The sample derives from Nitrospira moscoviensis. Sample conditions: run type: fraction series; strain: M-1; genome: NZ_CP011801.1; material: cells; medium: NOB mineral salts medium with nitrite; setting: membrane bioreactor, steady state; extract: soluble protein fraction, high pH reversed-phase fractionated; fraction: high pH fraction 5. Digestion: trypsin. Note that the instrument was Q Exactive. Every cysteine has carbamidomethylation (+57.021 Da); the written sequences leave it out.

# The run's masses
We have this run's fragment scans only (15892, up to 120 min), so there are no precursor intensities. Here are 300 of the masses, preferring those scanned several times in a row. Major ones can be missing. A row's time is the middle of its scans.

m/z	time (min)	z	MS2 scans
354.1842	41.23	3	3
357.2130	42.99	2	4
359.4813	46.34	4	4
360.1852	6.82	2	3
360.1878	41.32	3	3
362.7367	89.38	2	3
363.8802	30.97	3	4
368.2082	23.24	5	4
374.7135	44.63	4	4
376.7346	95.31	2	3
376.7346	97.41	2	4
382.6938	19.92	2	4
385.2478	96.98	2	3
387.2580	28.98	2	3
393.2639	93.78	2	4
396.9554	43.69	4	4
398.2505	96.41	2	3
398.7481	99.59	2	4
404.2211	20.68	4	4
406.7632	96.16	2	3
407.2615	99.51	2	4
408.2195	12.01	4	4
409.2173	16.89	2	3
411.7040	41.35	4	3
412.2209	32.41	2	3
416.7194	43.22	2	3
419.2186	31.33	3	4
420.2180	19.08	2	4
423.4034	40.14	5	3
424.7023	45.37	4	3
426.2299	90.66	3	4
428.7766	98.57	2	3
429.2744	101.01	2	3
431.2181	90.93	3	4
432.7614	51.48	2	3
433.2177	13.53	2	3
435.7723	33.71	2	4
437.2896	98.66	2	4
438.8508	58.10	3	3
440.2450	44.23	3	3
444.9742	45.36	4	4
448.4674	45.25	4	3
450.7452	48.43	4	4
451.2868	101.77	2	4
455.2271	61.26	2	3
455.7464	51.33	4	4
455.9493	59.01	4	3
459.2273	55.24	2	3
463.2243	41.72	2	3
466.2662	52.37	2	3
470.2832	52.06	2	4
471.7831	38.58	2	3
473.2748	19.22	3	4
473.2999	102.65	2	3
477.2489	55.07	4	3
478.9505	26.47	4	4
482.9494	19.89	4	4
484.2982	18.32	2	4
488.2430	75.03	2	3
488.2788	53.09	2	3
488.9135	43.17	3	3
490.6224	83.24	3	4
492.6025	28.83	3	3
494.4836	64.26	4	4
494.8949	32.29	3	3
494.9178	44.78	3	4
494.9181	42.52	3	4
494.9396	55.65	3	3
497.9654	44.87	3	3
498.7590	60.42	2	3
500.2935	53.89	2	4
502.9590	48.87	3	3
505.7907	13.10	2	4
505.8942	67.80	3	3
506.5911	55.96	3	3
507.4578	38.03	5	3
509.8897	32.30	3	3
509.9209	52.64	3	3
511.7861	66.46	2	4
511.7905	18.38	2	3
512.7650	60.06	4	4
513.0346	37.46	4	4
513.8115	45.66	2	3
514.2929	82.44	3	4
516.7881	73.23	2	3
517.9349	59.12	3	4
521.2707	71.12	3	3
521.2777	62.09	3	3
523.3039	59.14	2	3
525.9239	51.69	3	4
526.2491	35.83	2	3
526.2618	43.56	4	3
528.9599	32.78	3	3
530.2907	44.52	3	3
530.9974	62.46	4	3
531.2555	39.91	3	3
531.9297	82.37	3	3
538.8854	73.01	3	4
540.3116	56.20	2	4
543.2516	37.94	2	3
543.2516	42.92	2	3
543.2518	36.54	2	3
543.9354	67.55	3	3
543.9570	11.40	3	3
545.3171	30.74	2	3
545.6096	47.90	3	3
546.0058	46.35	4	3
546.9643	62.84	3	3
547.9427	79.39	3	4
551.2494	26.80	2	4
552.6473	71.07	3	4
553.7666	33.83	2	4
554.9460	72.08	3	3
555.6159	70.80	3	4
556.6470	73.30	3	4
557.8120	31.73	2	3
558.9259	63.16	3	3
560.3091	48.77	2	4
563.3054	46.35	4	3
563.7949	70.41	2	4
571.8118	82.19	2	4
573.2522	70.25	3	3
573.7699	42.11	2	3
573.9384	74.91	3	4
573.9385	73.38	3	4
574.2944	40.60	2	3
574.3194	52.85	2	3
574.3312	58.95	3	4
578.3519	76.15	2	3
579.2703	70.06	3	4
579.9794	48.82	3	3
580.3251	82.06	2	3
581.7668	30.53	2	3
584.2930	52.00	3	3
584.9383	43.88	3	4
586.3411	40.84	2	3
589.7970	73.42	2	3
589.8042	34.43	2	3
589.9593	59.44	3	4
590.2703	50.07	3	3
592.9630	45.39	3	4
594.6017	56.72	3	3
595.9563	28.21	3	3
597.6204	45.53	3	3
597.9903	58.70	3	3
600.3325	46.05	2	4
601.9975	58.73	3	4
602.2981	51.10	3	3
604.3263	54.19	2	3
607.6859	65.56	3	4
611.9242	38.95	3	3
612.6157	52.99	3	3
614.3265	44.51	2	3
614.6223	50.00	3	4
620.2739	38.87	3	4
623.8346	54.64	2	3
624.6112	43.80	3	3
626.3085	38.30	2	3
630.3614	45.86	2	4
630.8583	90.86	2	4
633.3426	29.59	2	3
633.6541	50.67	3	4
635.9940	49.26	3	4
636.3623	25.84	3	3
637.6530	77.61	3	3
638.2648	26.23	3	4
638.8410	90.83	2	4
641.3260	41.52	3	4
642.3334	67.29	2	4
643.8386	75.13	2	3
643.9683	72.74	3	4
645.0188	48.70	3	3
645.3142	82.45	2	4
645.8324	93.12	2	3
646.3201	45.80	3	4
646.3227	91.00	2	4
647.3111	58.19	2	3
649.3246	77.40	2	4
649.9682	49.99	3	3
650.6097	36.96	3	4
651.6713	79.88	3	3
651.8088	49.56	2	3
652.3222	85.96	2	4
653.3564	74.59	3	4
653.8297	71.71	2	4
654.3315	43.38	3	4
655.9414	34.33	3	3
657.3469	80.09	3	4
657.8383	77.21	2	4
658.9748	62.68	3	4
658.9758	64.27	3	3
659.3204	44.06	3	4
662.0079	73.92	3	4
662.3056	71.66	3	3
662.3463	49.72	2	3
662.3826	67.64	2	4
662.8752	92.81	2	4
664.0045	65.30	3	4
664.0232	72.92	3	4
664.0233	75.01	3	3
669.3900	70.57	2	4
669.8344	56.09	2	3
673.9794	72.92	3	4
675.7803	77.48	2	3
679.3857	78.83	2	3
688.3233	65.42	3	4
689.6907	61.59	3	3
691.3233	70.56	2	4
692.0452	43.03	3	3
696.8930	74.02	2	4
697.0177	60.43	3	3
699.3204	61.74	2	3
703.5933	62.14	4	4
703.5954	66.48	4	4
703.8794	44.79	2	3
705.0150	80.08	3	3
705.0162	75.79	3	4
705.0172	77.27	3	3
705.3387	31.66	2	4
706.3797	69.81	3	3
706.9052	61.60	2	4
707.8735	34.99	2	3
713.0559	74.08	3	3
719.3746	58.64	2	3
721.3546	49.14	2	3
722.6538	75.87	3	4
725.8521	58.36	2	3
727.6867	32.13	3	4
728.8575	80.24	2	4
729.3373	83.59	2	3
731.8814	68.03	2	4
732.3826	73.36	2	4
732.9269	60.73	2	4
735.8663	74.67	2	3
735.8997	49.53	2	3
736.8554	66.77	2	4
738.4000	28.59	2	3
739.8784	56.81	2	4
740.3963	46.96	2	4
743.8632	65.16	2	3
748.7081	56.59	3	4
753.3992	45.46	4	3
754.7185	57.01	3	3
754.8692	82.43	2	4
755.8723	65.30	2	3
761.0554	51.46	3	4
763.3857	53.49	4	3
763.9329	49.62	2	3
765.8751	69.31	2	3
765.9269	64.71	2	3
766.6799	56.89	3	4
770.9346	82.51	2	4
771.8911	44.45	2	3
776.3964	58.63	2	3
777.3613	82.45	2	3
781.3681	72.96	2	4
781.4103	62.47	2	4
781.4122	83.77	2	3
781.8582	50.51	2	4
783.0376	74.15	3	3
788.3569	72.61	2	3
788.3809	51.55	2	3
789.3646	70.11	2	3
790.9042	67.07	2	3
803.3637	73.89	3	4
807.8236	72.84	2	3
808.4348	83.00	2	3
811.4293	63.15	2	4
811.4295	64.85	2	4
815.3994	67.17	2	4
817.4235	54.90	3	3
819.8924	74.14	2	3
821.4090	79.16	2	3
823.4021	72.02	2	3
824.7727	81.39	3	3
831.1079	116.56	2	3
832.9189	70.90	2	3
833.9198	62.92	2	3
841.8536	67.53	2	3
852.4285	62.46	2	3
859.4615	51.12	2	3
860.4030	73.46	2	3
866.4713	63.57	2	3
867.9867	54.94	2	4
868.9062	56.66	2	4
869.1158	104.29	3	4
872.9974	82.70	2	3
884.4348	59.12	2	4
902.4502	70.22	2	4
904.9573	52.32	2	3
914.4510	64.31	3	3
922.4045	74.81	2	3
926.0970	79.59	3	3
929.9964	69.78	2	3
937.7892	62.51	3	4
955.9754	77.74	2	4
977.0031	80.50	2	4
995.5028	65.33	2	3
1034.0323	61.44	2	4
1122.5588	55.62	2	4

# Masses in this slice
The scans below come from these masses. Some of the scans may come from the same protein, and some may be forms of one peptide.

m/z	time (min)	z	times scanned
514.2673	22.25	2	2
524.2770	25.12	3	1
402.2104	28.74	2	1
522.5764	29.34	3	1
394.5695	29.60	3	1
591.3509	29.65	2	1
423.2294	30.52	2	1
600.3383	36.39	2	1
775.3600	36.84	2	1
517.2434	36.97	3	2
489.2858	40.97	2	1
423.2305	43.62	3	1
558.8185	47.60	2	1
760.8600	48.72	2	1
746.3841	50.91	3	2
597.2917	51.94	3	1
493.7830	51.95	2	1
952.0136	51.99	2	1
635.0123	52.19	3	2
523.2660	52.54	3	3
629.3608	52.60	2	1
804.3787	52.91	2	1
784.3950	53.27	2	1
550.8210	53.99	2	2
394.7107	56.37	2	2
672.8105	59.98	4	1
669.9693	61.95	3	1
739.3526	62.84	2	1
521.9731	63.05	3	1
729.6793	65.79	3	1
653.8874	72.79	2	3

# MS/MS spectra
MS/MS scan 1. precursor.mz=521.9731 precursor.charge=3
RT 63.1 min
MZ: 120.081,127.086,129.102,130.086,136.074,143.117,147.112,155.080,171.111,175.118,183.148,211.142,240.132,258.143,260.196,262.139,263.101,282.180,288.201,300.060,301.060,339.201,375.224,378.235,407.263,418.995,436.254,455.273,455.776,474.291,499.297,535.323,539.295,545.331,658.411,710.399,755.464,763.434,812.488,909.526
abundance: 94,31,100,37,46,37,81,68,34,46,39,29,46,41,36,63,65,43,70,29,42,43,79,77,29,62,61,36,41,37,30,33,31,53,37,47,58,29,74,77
What it could be:
1. EKVQGIPGPLAVLDK: confident, 99%
Source protein: Nitrate ABC transporter, integral membrane subunit (Modular protein) (nrtB, A0A0K2G9T2)
Interpreted peaks: 127.09 [int PG-CO]; 129.10 [y1-H2O]; 130.09 [y1-NH3]; 143.12 [int GI-CO]; 147.11 [y1]; 155.08 [int PG]; 171.11 [int GI]; 183.15 [int IP-CO]; 211.14 [int IP]; 240.13 [b2-H2O]; 258.14 [b2]; 262.14 [y2]; 282.18 [int PLA]; 339.20 [b3-H2O]; 375.22 [y3]; 378.24 [y7++]; 436.25 [int PGPLA]; 455.27 [y9++]; 455.78 [y9++ isotope]; 474.29 [y4]; 535.32 [int PGPLAV]; 545.33 [y5]; 658.41 [y6]; 755.46 [y7]; 812.49 [y8]; 909.53 [y9]

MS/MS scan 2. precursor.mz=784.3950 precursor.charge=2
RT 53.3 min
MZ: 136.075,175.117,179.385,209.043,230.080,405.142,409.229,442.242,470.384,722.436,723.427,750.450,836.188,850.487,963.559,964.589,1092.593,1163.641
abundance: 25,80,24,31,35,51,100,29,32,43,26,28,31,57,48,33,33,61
What it could be:
1. M(ox)EQAEIQSLLPHR: confident, 99%
Source protein: 3-hydroxyacyl-[acyl-carrier-protein] dehydratase FabZ (fabZ, A0A0K2GGH0)
Interpreted peaks: 175.12 [y1]; 405.14 [b3]; 409.23 [y3]; 722.44 [y6]; 850.49 [y7]; 963.56 [y8]; 1092.59 [y9]; 1163.64 [y10]

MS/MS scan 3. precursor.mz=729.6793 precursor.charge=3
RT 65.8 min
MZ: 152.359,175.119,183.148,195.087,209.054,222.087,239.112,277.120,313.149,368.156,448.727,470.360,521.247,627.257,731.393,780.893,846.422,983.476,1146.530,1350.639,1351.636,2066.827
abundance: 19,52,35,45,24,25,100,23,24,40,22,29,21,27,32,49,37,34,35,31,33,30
What it could be:
1. THEAGMPIGFYHDLALGSDR: fairly confident, 90%
Source protein: 4-alpha-glucanotransferase (malQ, A0A0K2G9G5)
Interpreted peaks: 175.12 [y1]; 239.11 [b2]; 368.16 [b3]; 521.25 [b10++]; 627.26 [b6]; 731.39 [y7]; 780.89 [y14++]; 846.42 [y8]; 983.48 [y9]; 1350.64 [y12]; 1351.64 [y12 isotope]

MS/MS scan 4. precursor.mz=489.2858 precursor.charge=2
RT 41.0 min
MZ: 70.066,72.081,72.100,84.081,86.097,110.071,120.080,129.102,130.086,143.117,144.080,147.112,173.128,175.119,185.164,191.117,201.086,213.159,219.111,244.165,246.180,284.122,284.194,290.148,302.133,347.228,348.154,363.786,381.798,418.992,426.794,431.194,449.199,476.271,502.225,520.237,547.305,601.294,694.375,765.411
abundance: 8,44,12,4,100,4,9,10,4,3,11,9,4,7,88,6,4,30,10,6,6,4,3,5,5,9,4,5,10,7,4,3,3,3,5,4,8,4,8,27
What it could be:
1. LVAFAETVK: confident, 99%
Source protein: Methionine synthase (metH, A0A0K2GCU2)
Interpreted peaks: 72.08 [imm. V]; 84.08 [imm. K-NH3]; 86.10 [imm. L/I]; 120.08 [imm. F]; 129.10 [y1-H2O]; 130.09 [y1-NH3]; 147.11 [y1]; 185.16 [a2]; 191.12 [int AF-CO]; 201.09 [int AE]; 213.16 [b2]; 219.11 [int AF]; 246.18 [y2]; 284.12 [int AET-H2O]; 284.19 [b3]; 290.15 [int AFA]; 302.13 [int AET]; 347.23 [y3]; 348.15 [int FAE]; 449.20 [int FAET]; 476.27 [y4]; 547.31 [y5]; 694.38 [y6]; 765.41 [y7]

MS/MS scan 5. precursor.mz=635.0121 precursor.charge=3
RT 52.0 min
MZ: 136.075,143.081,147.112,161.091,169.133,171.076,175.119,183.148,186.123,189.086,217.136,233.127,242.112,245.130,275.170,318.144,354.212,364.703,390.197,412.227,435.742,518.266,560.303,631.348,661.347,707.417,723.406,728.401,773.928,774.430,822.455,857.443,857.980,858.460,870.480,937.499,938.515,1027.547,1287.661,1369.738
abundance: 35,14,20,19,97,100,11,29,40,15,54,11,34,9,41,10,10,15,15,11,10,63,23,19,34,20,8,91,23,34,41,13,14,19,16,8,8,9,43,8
What it could be:
1. STAPTGRPVVYLTGIDGAK: confident, 99%
Source protein: 3-hydroxyacyl-[acyl-carrier-protein] dehydratase FabZ (fabZ, A0A0K2GGH0)
Interpreted peaks: 136.08 [imm. Y]; 147.11 [y1]; 161.09 [a2]; 171.08 [b2-H2O]; 189.09 [b2]; 242.11 [b3-H2O]; 275.17 [y3]; 390.20 [y4]; 412.23 [int PTGR]; 560.30 [y6]; 661.35 [y7]; 723.41 [y14++]; 773.93 [y15++]; 774.43 [y8]; 822.46 [y16++]; 857.98 [y17++]; 937.50 [y9]
Likely co-fragmented peptide: LMDAGKPYGIEPIGSQAR, charge 3, m/z 634.99; its peaks: 175.12 [y1]; 245.13 [b2]; 518.27 [y5]; 631.35 [y6]; 728.40 [y7]; 857.44 [y8]; 1027.55 [y10]; 1287.66 [y12]

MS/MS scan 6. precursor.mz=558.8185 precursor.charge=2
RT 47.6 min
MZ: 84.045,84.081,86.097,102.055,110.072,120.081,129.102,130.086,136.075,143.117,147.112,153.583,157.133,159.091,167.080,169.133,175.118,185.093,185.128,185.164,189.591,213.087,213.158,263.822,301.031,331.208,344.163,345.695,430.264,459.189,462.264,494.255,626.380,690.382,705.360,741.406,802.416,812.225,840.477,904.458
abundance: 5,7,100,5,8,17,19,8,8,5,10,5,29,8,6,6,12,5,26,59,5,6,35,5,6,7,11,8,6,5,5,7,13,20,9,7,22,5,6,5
What it could be:
1. LVVDPVM(ox)ISK: fairly confident, 90%
Source protein: hydroxymethylpyrimidine kinase (thiD, A0A0K2G988)
Interpreted peaks: 84.08 [imm. K-NH3]; 86.10 [imm. L/I]; 129.10 [y1-H2O]; 130.09 [y1-NH3]; 147.11 [y1]; 185.09 [int DP-CO]; 185.16 [a2]; 213.09 [int DP]; 213.16 [b2]; 344.16 [int PVM(ox)]; 345.70 [y6++]; 430.26 [y4-CH4SO]; 459.19 [int DPVM(ox)]; 626.38 [y6-CH4SO]; 690.38 [y6]; 741.41 [y7-CH4SO]; 840.48 [y8-CH4SO]

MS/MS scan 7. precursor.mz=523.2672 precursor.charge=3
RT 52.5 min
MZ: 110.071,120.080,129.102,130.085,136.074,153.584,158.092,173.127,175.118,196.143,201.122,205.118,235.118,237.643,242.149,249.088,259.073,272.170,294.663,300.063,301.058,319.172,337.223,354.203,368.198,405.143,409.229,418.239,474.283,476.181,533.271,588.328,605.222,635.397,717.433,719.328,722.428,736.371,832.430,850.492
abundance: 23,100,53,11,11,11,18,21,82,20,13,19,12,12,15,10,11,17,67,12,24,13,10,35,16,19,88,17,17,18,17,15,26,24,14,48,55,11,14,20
The same neutral mass as scan 2, in a different charge state. The peaks in common include scan 2's b3, y1, y3, y6 and y7.
What it could be:
1. M(ox)EQAEIQSLLPHR: confident, 99%
Source protein: 3-hydroxyacyl-[acyl-carrier-protein] dehydratase FabZ (fabZ, A0A0K2GGH0)
Interpreted peaks: 110.07 [imm. H]; 158.09 [y1-NH3]; 175.12 [y1]; 205.12 [y3++]; 249.09 [a2]; 259.07 [b2-H2O]; 405.14 [b3]; 409.23 [y3]; 476.18 [b4]; 605.22 [b5]; 635.40 [y5]; 722.43 [y6]; 850.49 [y7]

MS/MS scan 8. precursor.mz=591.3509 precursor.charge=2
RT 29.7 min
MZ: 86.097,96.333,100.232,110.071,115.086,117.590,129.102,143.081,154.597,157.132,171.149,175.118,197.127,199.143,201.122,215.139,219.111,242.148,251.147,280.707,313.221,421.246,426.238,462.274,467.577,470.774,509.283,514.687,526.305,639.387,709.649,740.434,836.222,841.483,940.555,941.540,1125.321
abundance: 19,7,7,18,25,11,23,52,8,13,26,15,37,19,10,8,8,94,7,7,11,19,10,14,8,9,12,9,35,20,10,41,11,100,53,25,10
What it could be:
1. AAVVTTIHTLR: confident, 99%
Source protein: Methionine synthase (metH, A0A0K2GCU2)
Interpreted peaks: 86.10 [imm. L/I]; 110.07 [imm. H]; 115.09 [a2]; 143.08 [b2]; 171.15 [int VV-CO]; 175.12 [y1]; 197.13 [int TI-H2O]; 199.14 [int VV]; 201.12 [int VT]; 215.14 [int TI]; 242.15 [b3]; 251.15 [int IH]; 421.25 [y7++]; 462.27 [y8-NH3++]; 470.77 [y8++]; 509.28 [y4-NH3]; 526.31 [y4]; 639.39 [y5]; 740.43 [y6]; 841.48 [y7]; 940.56 [y8]

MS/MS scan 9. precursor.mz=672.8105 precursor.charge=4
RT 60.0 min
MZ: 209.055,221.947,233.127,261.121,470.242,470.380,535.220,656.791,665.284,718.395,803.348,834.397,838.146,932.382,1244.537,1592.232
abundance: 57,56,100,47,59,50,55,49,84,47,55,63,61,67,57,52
What it could be:
1. GSDGDGRLPYLNLPYHESMDAHSR isolated at M+1: tentative, 60%
Source protein: Transcriptional regulatory protein ZraR (zraR, A0A0K2GGP2), if the peptide is right
Interpreted peaks: 470.24 [y4]; 535.22 [y9++]; 665.28 [y11++]; 803.35 [y7]; 932.38 [y8]

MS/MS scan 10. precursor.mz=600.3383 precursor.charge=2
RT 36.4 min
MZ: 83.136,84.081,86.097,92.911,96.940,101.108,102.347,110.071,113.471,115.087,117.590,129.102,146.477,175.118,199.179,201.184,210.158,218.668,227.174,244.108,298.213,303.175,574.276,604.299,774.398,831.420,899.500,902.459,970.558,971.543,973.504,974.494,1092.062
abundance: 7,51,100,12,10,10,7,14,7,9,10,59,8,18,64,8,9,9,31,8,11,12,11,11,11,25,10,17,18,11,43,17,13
What it could be:
1. LIAAGGLTAEQR: confident, 99%
Source protein: histidine kinase (NITMOv2_3271, A0A0K2GFN3)
Interpreted peaks: 86.10 [imm. L/I]; 175.12 [y1]; 199.18 [a2]; 227.17 [b2]; 298.21 [b3]; 303.18 [y2]; 604.30 [y5]; 774.40 [y7]; 831.42 [y8]; 902.46 [y9]; 973.50 [y10]

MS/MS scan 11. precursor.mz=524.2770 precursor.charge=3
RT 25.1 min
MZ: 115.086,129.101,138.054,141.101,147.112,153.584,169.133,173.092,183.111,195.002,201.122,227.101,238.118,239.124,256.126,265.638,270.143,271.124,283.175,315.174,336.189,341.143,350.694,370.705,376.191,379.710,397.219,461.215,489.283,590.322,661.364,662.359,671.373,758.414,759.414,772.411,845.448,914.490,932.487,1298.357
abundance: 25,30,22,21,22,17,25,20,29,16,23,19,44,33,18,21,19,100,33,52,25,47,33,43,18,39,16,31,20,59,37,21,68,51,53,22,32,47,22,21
What it could be:
1. AM(ox)KNPVAATPENIAK: fairly confident, 90%
Source protein: Putative Monoheme cytochrome c (NITMOv2_3685, A0A0K2GHH6)
Interpreted peaks: 129.10 [y1-H2O]; 147.11 [y1]; 201.12 [y2-NH3]; 270.14 [int ATP]; 271.12 [b5-NH3++]; 283.18 [b3-CH4SO]; 336.19 [y6++]; 341.14 [int PEN]; 397.22 [b4-CH4SO]; 461.22 [b4]; 671.37 [y6]; 772.41 [y7]; 914.49 [y9]
Likely co-fragmented peptide: LSSPATLNSR, charge 2, m/z 523.28; its peaks: 376.19 [y3]; 590.32 [y5]; 661.36 [y6]; 758.41 [y7]; 845.45 [y8]

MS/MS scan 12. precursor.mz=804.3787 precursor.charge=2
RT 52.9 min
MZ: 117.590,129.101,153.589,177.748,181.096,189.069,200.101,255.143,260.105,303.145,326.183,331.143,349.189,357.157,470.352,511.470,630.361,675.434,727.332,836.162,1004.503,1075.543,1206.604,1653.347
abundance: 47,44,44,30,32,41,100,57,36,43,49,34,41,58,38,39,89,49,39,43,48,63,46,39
What it could be:
1. AAGMAMAADTSPAIMAK: fairly confident, 90%
Source protein: Cytochrome c (NITMOv2_3980, A0A0K2GHM1)
Interpreted peaks: 129.10 [y1-H2O]; 200.10 [b3]; 260.11 [int AGM]; 303.15 [a4]; 331.14 [b4]; 349.19 [y3]; 630.36 [y6]; 1004.50 [y10]; 1075.54 [y11]

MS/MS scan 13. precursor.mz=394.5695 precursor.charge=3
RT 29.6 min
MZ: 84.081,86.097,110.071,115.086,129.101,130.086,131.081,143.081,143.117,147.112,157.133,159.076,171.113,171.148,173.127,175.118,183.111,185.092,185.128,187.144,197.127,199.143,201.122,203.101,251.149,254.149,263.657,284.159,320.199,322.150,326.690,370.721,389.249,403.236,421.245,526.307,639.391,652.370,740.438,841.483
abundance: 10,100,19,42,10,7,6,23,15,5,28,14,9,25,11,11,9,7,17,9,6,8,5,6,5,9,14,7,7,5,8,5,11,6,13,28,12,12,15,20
Same neutral mass as scan 8, at another charge and at about the same time. The peaks in common include that scan's b2, y1, y4, y5, y6, y7 and y7++.
What it could be:
1. AAVVTTIHTLR: confident, 99%
Source protein: Methionine synthase (metH, A0A0K2GCU2)
Interpreted peaks: 86.10 [imm. L/I]; 110.07 [imm. H]; 115.09 [a2]; 143.08 [b2]; 143.12 [int AV-CO]; 171.11 [int AV]; 171.15 [int VV-CO]; 173.13 [int VT-CO]; 175.12 [y1]; 183.11 [int VT-H2O]; 185.09 [int TT-H2O]; 199.14 [int VV]; 201.12 [int VT]; 203.10 [int TT]; 251.15 [int IH]; 263.66 [y4++]; 320.20 [y5++]; 370.72 [y6++]; 389.25 [y3]; 421.25 [y7++]; 526.31 [y4]; 639.39 [y5]; 740.44 [y6]; 841.48 [y7]

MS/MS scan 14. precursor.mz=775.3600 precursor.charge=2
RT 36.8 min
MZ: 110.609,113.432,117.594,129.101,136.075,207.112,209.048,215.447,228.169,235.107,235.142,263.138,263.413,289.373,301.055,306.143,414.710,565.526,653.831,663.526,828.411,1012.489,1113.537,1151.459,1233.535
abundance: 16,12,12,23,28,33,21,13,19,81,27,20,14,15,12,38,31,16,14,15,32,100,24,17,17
What it could be:
1. AYAMTPSPSFGHQR: fairly confident, 90%
Source protein: Putative restriction endonuclease domain-containing protein (NITMOv2_3523, A0A0K2GG39)
Interpreted peaks: 136.08 [imm. Y]; 207.11 [a2]; 235.11 [b2]; 306.14 [b3]; 414.71 [y7++]; 828.41 [y7]; 1012.49 [y9]; 1113.54 [y10]

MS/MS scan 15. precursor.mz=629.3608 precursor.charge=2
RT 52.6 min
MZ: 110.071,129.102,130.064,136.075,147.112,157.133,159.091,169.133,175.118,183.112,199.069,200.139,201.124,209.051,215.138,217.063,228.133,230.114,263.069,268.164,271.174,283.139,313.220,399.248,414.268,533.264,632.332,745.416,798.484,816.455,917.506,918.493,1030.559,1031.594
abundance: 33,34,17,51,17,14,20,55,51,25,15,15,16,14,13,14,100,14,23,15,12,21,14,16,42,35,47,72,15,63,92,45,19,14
What it could be:
1. AGVITAIVTQER: confident, 99%
Source protein: 3-deoxy-D-manno-octulosonate 8-phosphate phosphatase KdsC (kdsC, A0A0K2GFY2)
Interpreted peaks: 175.12 [y1]; 183.11 [int VT-H2O]; 200.14 [a3]; 201.12 [int VT]; 215.14 [int IT]; 228.13 [b3]; 230.11 [int TQ]; 533.26 [y4]; 632.33 [y5]; 745.42 [y6]; 816.46 [y7]; 917.51 [y8]

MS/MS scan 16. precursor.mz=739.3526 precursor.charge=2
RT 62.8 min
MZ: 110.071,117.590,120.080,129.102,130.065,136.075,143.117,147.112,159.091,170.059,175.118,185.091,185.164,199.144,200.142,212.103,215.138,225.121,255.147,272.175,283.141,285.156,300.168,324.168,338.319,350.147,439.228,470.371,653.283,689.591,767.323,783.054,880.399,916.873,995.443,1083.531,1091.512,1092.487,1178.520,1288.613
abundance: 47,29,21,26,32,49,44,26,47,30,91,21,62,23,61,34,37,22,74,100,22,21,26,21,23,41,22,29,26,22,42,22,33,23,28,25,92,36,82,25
What it could be:
1. WLSPNLNYEADR: confident, 99%
Source protein: Methionine synthase (metH, A0A0K2GCU2)
Interpreted peaks: 136.08 [imm. Y]; 159.09 [imm. W]; 175.12 [y1]; 272.18 [a2]; 300.17 [b2]; 439.23 [int PNLN]; 653.28 [y5]; 767.32 [y6]; 880.40 [y7]; 1091.51 [y9]; 1178.52 [y10]

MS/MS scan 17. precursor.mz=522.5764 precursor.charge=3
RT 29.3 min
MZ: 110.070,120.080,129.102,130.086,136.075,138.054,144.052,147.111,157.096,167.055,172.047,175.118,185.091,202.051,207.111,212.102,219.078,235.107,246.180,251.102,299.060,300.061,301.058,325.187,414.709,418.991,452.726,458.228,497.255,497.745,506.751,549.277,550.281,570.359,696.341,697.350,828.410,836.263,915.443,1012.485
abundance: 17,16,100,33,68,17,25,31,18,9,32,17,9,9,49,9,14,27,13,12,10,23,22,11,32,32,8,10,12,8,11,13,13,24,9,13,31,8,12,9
Compared with scan 14, the neutral mass is about 16.00 Da heavier. The peaks in common include scan 14's b2, y7, y7++ and y9.
What it could be:
1. AYAM(ox)TPSPSFGHQR: fairly confident, 90%
Source protein: Putative restriction endonuclease domain-containing protein (NITMOv2_3523, A0A0K2GG39)
Interpreted peaks: 110.07 [imm. H]; 120.08 [imm. F]; 136.08 [imm. Y]; 175.12 [y1]; 207.11 [a2]; 235.11 [b2]; 414.71 [y7++]; 458.23 [y8++]; 497.26 [y4]; 497.75 [y9-H2O++]; 506.75 [y9++]; 828.41 [y7]; 915.44 [y8]; 1012.49 [y9]

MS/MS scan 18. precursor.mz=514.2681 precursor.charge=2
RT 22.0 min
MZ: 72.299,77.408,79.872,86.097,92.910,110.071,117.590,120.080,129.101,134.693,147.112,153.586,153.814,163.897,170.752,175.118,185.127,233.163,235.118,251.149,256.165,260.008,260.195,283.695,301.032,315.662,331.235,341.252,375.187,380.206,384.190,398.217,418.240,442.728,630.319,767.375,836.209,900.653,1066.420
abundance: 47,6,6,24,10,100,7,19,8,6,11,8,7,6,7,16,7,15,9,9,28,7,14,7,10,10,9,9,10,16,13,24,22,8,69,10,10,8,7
What it could be:
1. FIHPDGSVR: confident, 98%
Source protein: histidine kinase (NITMOv2_3271, A0A0K2GFN3)
Interpreted peaks: 86.10 [imm. L/I]; 110.07 [imm. H]; 120.08 [imm. F]; 175.12 [y1]; 233.16 [a2]; 235.12 [int HP]; 251.15 [int IH]; 315.66 [y6++]; 375.19 [y7-H2O++]; 380.21 [b3-H2O]; 384.19 [y7++]; 398.22 [b3]; 418.24 [y4]; 630.32 [y6]; 767.38 [y7]

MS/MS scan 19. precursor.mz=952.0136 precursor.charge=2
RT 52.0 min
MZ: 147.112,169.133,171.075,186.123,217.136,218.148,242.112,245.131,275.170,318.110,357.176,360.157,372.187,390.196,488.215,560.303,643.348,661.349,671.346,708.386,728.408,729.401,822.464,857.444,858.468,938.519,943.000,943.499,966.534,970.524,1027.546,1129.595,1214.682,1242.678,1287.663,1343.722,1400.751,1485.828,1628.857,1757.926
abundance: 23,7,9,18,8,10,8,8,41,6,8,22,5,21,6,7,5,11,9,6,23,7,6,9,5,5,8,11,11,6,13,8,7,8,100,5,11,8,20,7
The same neutral mass as scan 5, at another charge and at about the same time. Shared peaks include scan 5's y1, y3, y4, y6, y7 and y16++.
What it could be:
1. STAPTGRPVVYLTGIDGAK: confident, 99%
Source protein: 3-hydroxyacyl-[acyl-carrier-protein] dehydratase FabZ (fabZ, A0A0K2GGH0)
Interpreted peaks: 147.11 [y1]; 171.08 [b2-H2O]; 218.15 [y2]; 242.11 [b3-H2O]; 275.17 [y3]; 357.18 [b4]; 372.19 [y4-H2O]; 390.20 [y4]; 560.30 [y6]; 643.35 [a7]; 661.35 [y7]; 671.35 [b7]; 822.46 [y16++]; 943.00 [precursor-H2O++]; 943.50 [precursor-NH3++]; 966.53 [b10]; 1129.60 [b11]; 1214.68 [y12-H2O]; 1242.68 [b12]; 1343.72 [b13]; 1400.75 [b14]; 1628.86 [b16]
Likely co-fragmented peptide: LMDAGKPYGIEPIGSQAR, charge 2, m/z 951.99; its peaks: 245.13 [b2]; 360.16 [b3]; 488.22 [b5]; 857.44 [y8]; 970.52 [y9]; 1027.55 [y10]; 1287.66 [y12]

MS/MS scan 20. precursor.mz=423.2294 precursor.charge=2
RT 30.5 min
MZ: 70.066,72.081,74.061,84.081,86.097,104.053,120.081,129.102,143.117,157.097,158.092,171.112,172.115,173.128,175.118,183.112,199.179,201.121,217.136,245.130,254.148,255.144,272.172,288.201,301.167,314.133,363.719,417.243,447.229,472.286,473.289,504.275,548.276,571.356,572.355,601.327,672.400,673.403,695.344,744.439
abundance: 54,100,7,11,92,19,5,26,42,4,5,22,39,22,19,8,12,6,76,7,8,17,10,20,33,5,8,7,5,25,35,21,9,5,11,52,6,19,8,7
What it could be:
1. MIPSELR: confident, 99%
Source protein: Glycine cleavage system H protein (gcvH, A0A0K2GBJ0)
Interpreted peaks: 70.07 [imm. P]; 86.10 [imm. L/I]; 104.05 [imm. M]; 158.09 [y1-NH3]; 175.12 [y1]; 217.14 [a2]; 245.13 [b2]; 288.20 [y2]; 301.17 [y5++]; 314.13 [int PSE]; 417.24 [y3]; 504.28 [y4]; 601.33 [y5]

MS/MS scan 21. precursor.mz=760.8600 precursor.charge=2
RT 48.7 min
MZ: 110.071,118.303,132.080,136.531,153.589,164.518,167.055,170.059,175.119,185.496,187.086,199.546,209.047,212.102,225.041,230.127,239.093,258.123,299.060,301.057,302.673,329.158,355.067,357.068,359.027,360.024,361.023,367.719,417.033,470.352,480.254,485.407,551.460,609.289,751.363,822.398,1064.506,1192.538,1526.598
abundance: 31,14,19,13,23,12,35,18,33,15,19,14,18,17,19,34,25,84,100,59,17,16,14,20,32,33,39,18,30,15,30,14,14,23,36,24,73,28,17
What it could be:
1. AWAQGGQAAAEASFR: confident, 99%
Source protein: 4-alpha-glucanotransferase (malQ, A0A0K2G9G5)
Interpreted peaks: 175.12 [y1]; 230.13 [a2]; 258.12 [b2]; 329.16 [b3]; 480.25 [y4]; 609.29 [y5]; 751.36 [y7]; 822.40 [y8]; 1064.51 [y11]

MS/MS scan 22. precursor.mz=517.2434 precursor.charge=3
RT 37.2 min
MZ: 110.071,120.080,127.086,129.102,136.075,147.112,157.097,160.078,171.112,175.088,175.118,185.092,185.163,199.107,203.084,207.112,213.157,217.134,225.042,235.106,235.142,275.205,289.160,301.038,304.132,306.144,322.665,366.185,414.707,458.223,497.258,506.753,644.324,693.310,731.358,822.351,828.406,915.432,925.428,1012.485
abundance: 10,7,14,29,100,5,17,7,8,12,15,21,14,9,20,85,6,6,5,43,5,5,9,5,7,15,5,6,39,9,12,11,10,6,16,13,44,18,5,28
The same neutral mass as scan 14, at another charge and at about the same time. Shared peaks include scan 14's b2, b3, y7, y7++ and y9.
What it could be:
1. AYAMTPSPSFGHQR: confident, 99%
Source protein: Putative restriction endonuclease domain-containing protein (NITMOv2_3523, A0A0K2GG39)
Interpreted peaks: 110.07 [imm. H]; 120.08 [imm. F]; 136.08 [imm. Y]; 157.10 [int PS-CO]; 171.11 [int TP-CO]; 175.09 [int AM-CO]; 175.12 [y1]; 185.09 [int PS]; 199.11 [int TP]; 203.08 [int AM]; 207.11 [a2]; 235.11 [b2]; 304.13 [int AMT]; 306.14 [b3]; 322.67 [y5++]; 366.19 [y6++]; 414.71 [y7++]; 458.22 [y8++]; 497.26 [y4]; 506.75 [y9++]; 644.32 [y5]; 731.36 [y6]; 828.41 [y7]; 915.43 [y8]; 1012.49 [y9]

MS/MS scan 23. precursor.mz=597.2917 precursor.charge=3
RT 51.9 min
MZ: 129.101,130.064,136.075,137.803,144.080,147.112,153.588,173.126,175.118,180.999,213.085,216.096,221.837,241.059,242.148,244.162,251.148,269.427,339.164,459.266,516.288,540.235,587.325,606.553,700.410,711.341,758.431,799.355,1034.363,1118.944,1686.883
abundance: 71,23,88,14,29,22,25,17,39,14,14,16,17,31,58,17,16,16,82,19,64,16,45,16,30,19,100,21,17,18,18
What it could be:
1. TGHTQCLYELAGAVNR: fairly confident, 90%
Source protein: histidine kinase (NITMOv2_3271, A0A0K2GFN3)
Interpreted peaks: 136.08 [imm. Y]; 175.12 [y1]; 242.15 [int LAG]; 459.27 [y4]; 516.29 [y5]; 587.33 [y6]; 700.41 [y7]

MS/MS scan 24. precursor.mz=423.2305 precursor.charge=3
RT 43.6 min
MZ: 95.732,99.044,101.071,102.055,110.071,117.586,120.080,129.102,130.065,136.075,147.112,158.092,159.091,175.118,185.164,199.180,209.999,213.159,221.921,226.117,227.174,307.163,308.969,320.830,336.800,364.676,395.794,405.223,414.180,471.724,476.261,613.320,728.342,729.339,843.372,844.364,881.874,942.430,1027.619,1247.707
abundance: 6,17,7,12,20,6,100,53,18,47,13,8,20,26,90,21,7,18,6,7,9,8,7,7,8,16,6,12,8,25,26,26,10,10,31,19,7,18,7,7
What it could be:
1. VLLVDDHAMVR: confident, 99%
Source protein: histidine kinase (NITMOv2_3271, A0A0K2GFN3)
Interpreted peaks: 110.07 [imm. H]; 158.09 [y1-NH3]; 175.12 [y1]; 185.16 [a2]; 199.18 [int LL-CO]; 213.16 [b2]; 227.17 [int LL]; 307.16 [y5++]; 364.68 [y6++]; 405.22 [y3]; 471.72 [y8++]; 476.26 [y4]; 613.32 [y5]; 728.34 [y6]; 843.37 [y7]

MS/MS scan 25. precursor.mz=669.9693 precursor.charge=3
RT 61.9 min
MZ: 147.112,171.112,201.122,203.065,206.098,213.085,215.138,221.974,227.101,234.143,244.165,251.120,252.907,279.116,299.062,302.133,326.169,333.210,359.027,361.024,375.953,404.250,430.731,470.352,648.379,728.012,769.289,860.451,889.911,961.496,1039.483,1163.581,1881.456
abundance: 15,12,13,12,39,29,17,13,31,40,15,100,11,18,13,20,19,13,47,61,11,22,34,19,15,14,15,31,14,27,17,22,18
What it could be:
1. MFACEHDGVTPDLMAVSK: fairly confident, 90%
Source protein: Adenosylmethionine-8-amino-7-oxononanoate aminotransferase (bioA, A0A0K2GFS8)
Interpreted peaks: 147.11 [y1]; 234.14 [y2]; 251.12 [a2]; 279.12 [b2]; 326.17 [int PDL]; 333.21 [y3]; 404.25 [y4]; 430.73 [y8++]; 648.38 [y6]; 860.45 [y8]; 961.50 [y9]

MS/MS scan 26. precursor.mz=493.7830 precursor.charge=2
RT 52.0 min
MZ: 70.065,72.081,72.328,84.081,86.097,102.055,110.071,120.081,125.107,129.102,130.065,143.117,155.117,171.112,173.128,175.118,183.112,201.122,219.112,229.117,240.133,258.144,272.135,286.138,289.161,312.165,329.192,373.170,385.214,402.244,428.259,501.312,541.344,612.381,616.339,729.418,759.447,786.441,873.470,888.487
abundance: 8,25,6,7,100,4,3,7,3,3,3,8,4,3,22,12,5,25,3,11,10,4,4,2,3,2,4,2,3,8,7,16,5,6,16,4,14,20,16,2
What it could be:
1. LSGLDVLNR: confident, 99%
Source protein: Transcriptional regulatory protein ZraR (zraR, A0A0K2GGP2)
Interpreted peaks: 72.08 [imm. V]; 86.10 [imm. L/I]; 143.12 [int GL-CO]; 171.11 [int GL]; 173.13 [a2]; 175.12 [y1]; 183.11 [b2-H2O]; 201.12 [b2]; 229.12 [int LD]; 240.13 [b3-H2O]; 258.14 [b3]; 272.14 [y2-NH3]; 286.14 [int GLD]; 289.16 [y2]; 373.17 [int SGLD]; 385.21 [y3-NH3]; 402.24 [y3]; 501.31 [y4]; 616.34 [y5]; 729.42 [y6]; 786.44 [y7]; 873.47 [y8]

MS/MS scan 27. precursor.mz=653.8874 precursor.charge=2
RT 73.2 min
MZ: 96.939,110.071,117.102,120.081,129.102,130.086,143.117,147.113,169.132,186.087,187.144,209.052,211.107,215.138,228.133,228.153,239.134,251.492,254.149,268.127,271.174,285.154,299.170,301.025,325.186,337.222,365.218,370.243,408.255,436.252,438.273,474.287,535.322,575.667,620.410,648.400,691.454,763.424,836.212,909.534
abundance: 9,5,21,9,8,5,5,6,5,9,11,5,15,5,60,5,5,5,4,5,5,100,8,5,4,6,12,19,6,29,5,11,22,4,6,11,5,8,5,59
Compared with scan 1, the neutral mass is about 257.14 Da lighter. Shared peaks include that scan's y1, y4 and y9.
What it could be:
1. VQGIPGPLAVLDK: fairly confident, 90%
Source protein: Nitrate ABC transporter, integral membrane subunit (Modular protein) (nrtB, A0A0K2G9T2)
Interpreted peaks: 129.10 [y1-H2O]; 130.09 [y1-NH3]; 147.11 [y1]; 186.09 [int QG]; 211.11 [b2-NH3]; 228.13 [b2]; 268.13 [b3-NH3]; 285.15 [b3]; 299.17 [int QGI]; 325.19 [int GIPG]; 365.22 [int IPGP]; 436.25 [int PGPLA]; 474.29 [y4]; 535.32 [int PGPLAV]; 909.53 [y9]

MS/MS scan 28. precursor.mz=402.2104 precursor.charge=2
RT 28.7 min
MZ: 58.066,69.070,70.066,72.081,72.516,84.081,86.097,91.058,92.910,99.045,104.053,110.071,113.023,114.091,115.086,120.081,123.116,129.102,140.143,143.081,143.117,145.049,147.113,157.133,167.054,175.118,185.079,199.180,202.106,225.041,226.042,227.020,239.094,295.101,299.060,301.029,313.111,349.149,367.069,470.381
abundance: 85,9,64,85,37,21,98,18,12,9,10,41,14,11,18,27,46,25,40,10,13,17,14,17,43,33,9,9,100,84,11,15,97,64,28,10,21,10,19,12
What it could be: no confident match

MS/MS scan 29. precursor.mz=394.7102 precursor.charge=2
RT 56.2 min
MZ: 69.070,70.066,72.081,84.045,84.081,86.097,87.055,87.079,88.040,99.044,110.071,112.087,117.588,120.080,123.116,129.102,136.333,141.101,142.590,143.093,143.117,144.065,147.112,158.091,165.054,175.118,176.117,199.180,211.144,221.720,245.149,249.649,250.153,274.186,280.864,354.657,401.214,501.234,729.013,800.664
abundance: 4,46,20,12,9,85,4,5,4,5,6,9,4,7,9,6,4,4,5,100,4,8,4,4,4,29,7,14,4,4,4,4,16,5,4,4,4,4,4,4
What it could be: no peptide assigned

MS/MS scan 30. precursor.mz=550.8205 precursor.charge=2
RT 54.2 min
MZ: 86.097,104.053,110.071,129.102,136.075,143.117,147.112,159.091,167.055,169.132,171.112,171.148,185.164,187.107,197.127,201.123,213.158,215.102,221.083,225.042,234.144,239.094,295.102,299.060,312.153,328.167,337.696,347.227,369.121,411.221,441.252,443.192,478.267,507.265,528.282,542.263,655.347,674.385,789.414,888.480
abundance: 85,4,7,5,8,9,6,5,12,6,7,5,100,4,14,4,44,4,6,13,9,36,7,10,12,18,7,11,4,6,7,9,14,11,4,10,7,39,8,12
Against scan 6, the neutral mass is about 16.00 Da lighter. Recurring here: scan 6's b2 and y1. Moved by the same mass, divided by the ion's charge: scan 6's y6 to 674.39, y6++ to 337.70.
What it could be:
1. LVVDPVMISK: confident, 99%
Source protein: hydroxymethylpyrimidine kinase (thiD, A0A0K2G988)
Interpreted peaks: 86.10 [imm. L/I]; 104.05 [imm. M]; 129.10 [y1-H2O]; 147.11 [y1]; 169.13 [int PV-CO]; 185.16 [a2]; 187.11 [int VD-CO]; 197.13 [int PV]; 201.12 [int IS]; 213.16 [b2]; 215.10 [int VD]; 234.14 [y2]; 312.15 [int VDP]; 328.17 [int PVM]; 337.70 [y6++]; 347.23 [y3]; 411.22 [int VVDP]; 441.25 [int PVMI]; 443.19 [int DPVM]; 478.27 [y4]; 528.28 [int PVMIS]; 674.39 [y6]; 789.41 [y7]; 888.48 [y8]

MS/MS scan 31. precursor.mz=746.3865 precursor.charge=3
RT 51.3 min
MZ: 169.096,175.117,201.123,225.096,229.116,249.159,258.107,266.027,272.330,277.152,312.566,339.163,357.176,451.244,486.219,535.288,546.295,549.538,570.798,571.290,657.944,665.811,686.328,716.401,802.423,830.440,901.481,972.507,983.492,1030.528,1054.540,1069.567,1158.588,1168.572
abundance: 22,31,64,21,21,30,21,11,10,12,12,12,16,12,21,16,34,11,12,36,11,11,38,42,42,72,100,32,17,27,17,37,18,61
What it could be:
1. YILNHQVDANPAANGLQTAAR: fairly confident, 90%
Source protein: Putative Adenosylcobinamide amidohydrolase (NITMOv2_1841, A0A0K2GBB9)
Interpreted peaks: 169.10 [int PA]; 175.12 [y1]; 249.16 [a2]; 277.15 [b2]; 451.24 [y9++]; 535.29 [y11++]; 546.30 [y5]; 716.40 [y7]; 830.44 [y8]; 901.48 [y9]; 972.51 [y10]; 983.49 [b8]; 1054.54 [b9]; 1069.57 [y11]; 1168.57 [b10]

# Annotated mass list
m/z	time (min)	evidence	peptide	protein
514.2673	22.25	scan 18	FIHPDGSVR	histidine kinase (A0A0K2GFN3)
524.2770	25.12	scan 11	AM(ox)KNPVAATPENIAK	Putative Monoheme cytochrome c (A0A0K2GHH6)
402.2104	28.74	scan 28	unknown	-
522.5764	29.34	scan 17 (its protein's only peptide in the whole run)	AYAM(ox)TPSPSFGHQR	Putative restriction endonuclease domain-containing protein (A0A0K2GG39) (rests on one peptide)
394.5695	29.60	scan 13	AAVVTTIHTLR	metH
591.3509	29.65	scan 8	AAVVTTIHTLR	metH
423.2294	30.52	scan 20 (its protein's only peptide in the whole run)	MIPSELR	gcvH (rests on one peptide)
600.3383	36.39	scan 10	LIAAGGLTAEQR	histidine kinase (A0A0K2GFN3)
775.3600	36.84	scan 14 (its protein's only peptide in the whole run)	AYAMTPSPSFGHQR	Putative restriction endonuclease domain-containing protein (A0A0K2GG39) (rests on one peptide)
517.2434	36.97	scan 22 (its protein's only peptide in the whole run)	AYAMTPSPSFGHQR	Putative restriction endonuclease domain-containing protein (A0A0K2GG39) (rests on one peptide)
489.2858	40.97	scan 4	LVAFAETVK	metH
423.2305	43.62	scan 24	VLLVDDHAMVR	histidine kinase (A0A0K2GFN3)
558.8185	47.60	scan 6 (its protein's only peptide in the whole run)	LVVDPVM(ox)ISK	thiD (rests on one peptide)
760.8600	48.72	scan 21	AWAQGGQAAAEASFR	malQ
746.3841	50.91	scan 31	YILNHQVDANPAANGLQTAAR	Putative Adenosylcobinamide amidohydrolase (A0A0K2GBB9)
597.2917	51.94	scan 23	TGHTQCLYELAGAVNR	histidine kinase (A0A0K2GFN3)
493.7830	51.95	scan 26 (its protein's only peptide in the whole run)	LSGLDVLNR	zraR (rests on one peptide)
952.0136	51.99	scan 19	STAPTGRPVVYLTGIDGAK	fabZ
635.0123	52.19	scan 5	STAPTGRPVVYLTGIDGAK	fabZ
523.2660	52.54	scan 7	M(ox)EQAEIQSLLPHR	fabZ
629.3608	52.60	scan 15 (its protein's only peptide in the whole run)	AGVITAIVTQER	kdsC (rests on one peptide)
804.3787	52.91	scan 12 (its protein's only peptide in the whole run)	AAGMAMAADTSPAIMAK	Cytochrome c (A0A0K2GHM1) (rests on one peptide)
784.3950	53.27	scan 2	M(ox)EQAEIQSLLPHR	fabZ
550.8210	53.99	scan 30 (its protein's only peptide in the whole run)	LVVDPVMISK	thiD (rests on one peptide)
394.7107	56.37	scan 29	unknown	-
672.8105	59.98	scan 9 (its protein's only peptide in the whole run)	GSDGDGRLPYLNLPYHESMDAHSR isolated at M+1 (uncertain)	zraR, if the peptide is right (rests on one peptide)
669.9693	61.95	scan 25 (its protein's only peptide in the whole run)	MFACEHDGVTPDLMAVSK	bioA (rests on one peptide)
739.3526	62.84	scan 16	WLSPNLNYEADR	metH
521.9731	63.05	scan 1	EKVQGIPGPLAVLDK	nrtB
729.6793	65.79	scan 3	THEAGMPIGFYHDLALGSDR	malQ
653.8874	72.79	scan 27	VQGIPGPLAVLDK	nrtB

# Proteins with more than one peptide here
- Scans 1 and 27: 2 peptides of Nitrate ABC transporter, integral membrane subunit (Modular protein) (nrtB, A0A0K2G9T2). These scans cover residues 97-111 of its 325 residues.
- Scans 2, 5, 7 and 19: 2 peptides of 3-hydroxyacyl-[acyl-carrier-protein] dehydratase FabZ (fabZ, A0A0K2GGH0). These scans cover residues 1-13 and 74-92 of its 144 residues.
- Scans 3 and 21: 2 peptides of 4-alpha-glucanotransferase (malQ, A0A0K2G9G5). These scans cover residues 156-170 and 420-439 of its 749 residues.
- Scans 4, 8, 13 and 16: 3 peptides of Methionine synthase (metH, A0A0K2GCU2). These scans cover residues 635-643, 1024-1034 and 1221-1232 of its 1232 residues.
- Scans 10, 18, 23 and 24: 4 peptides of histidine kinase (NITMOv2_3271, A0A0K2GFN3). These scans cover residues 227-235, 328-339, 450-465 and 1504-1514 of its 1622 residues.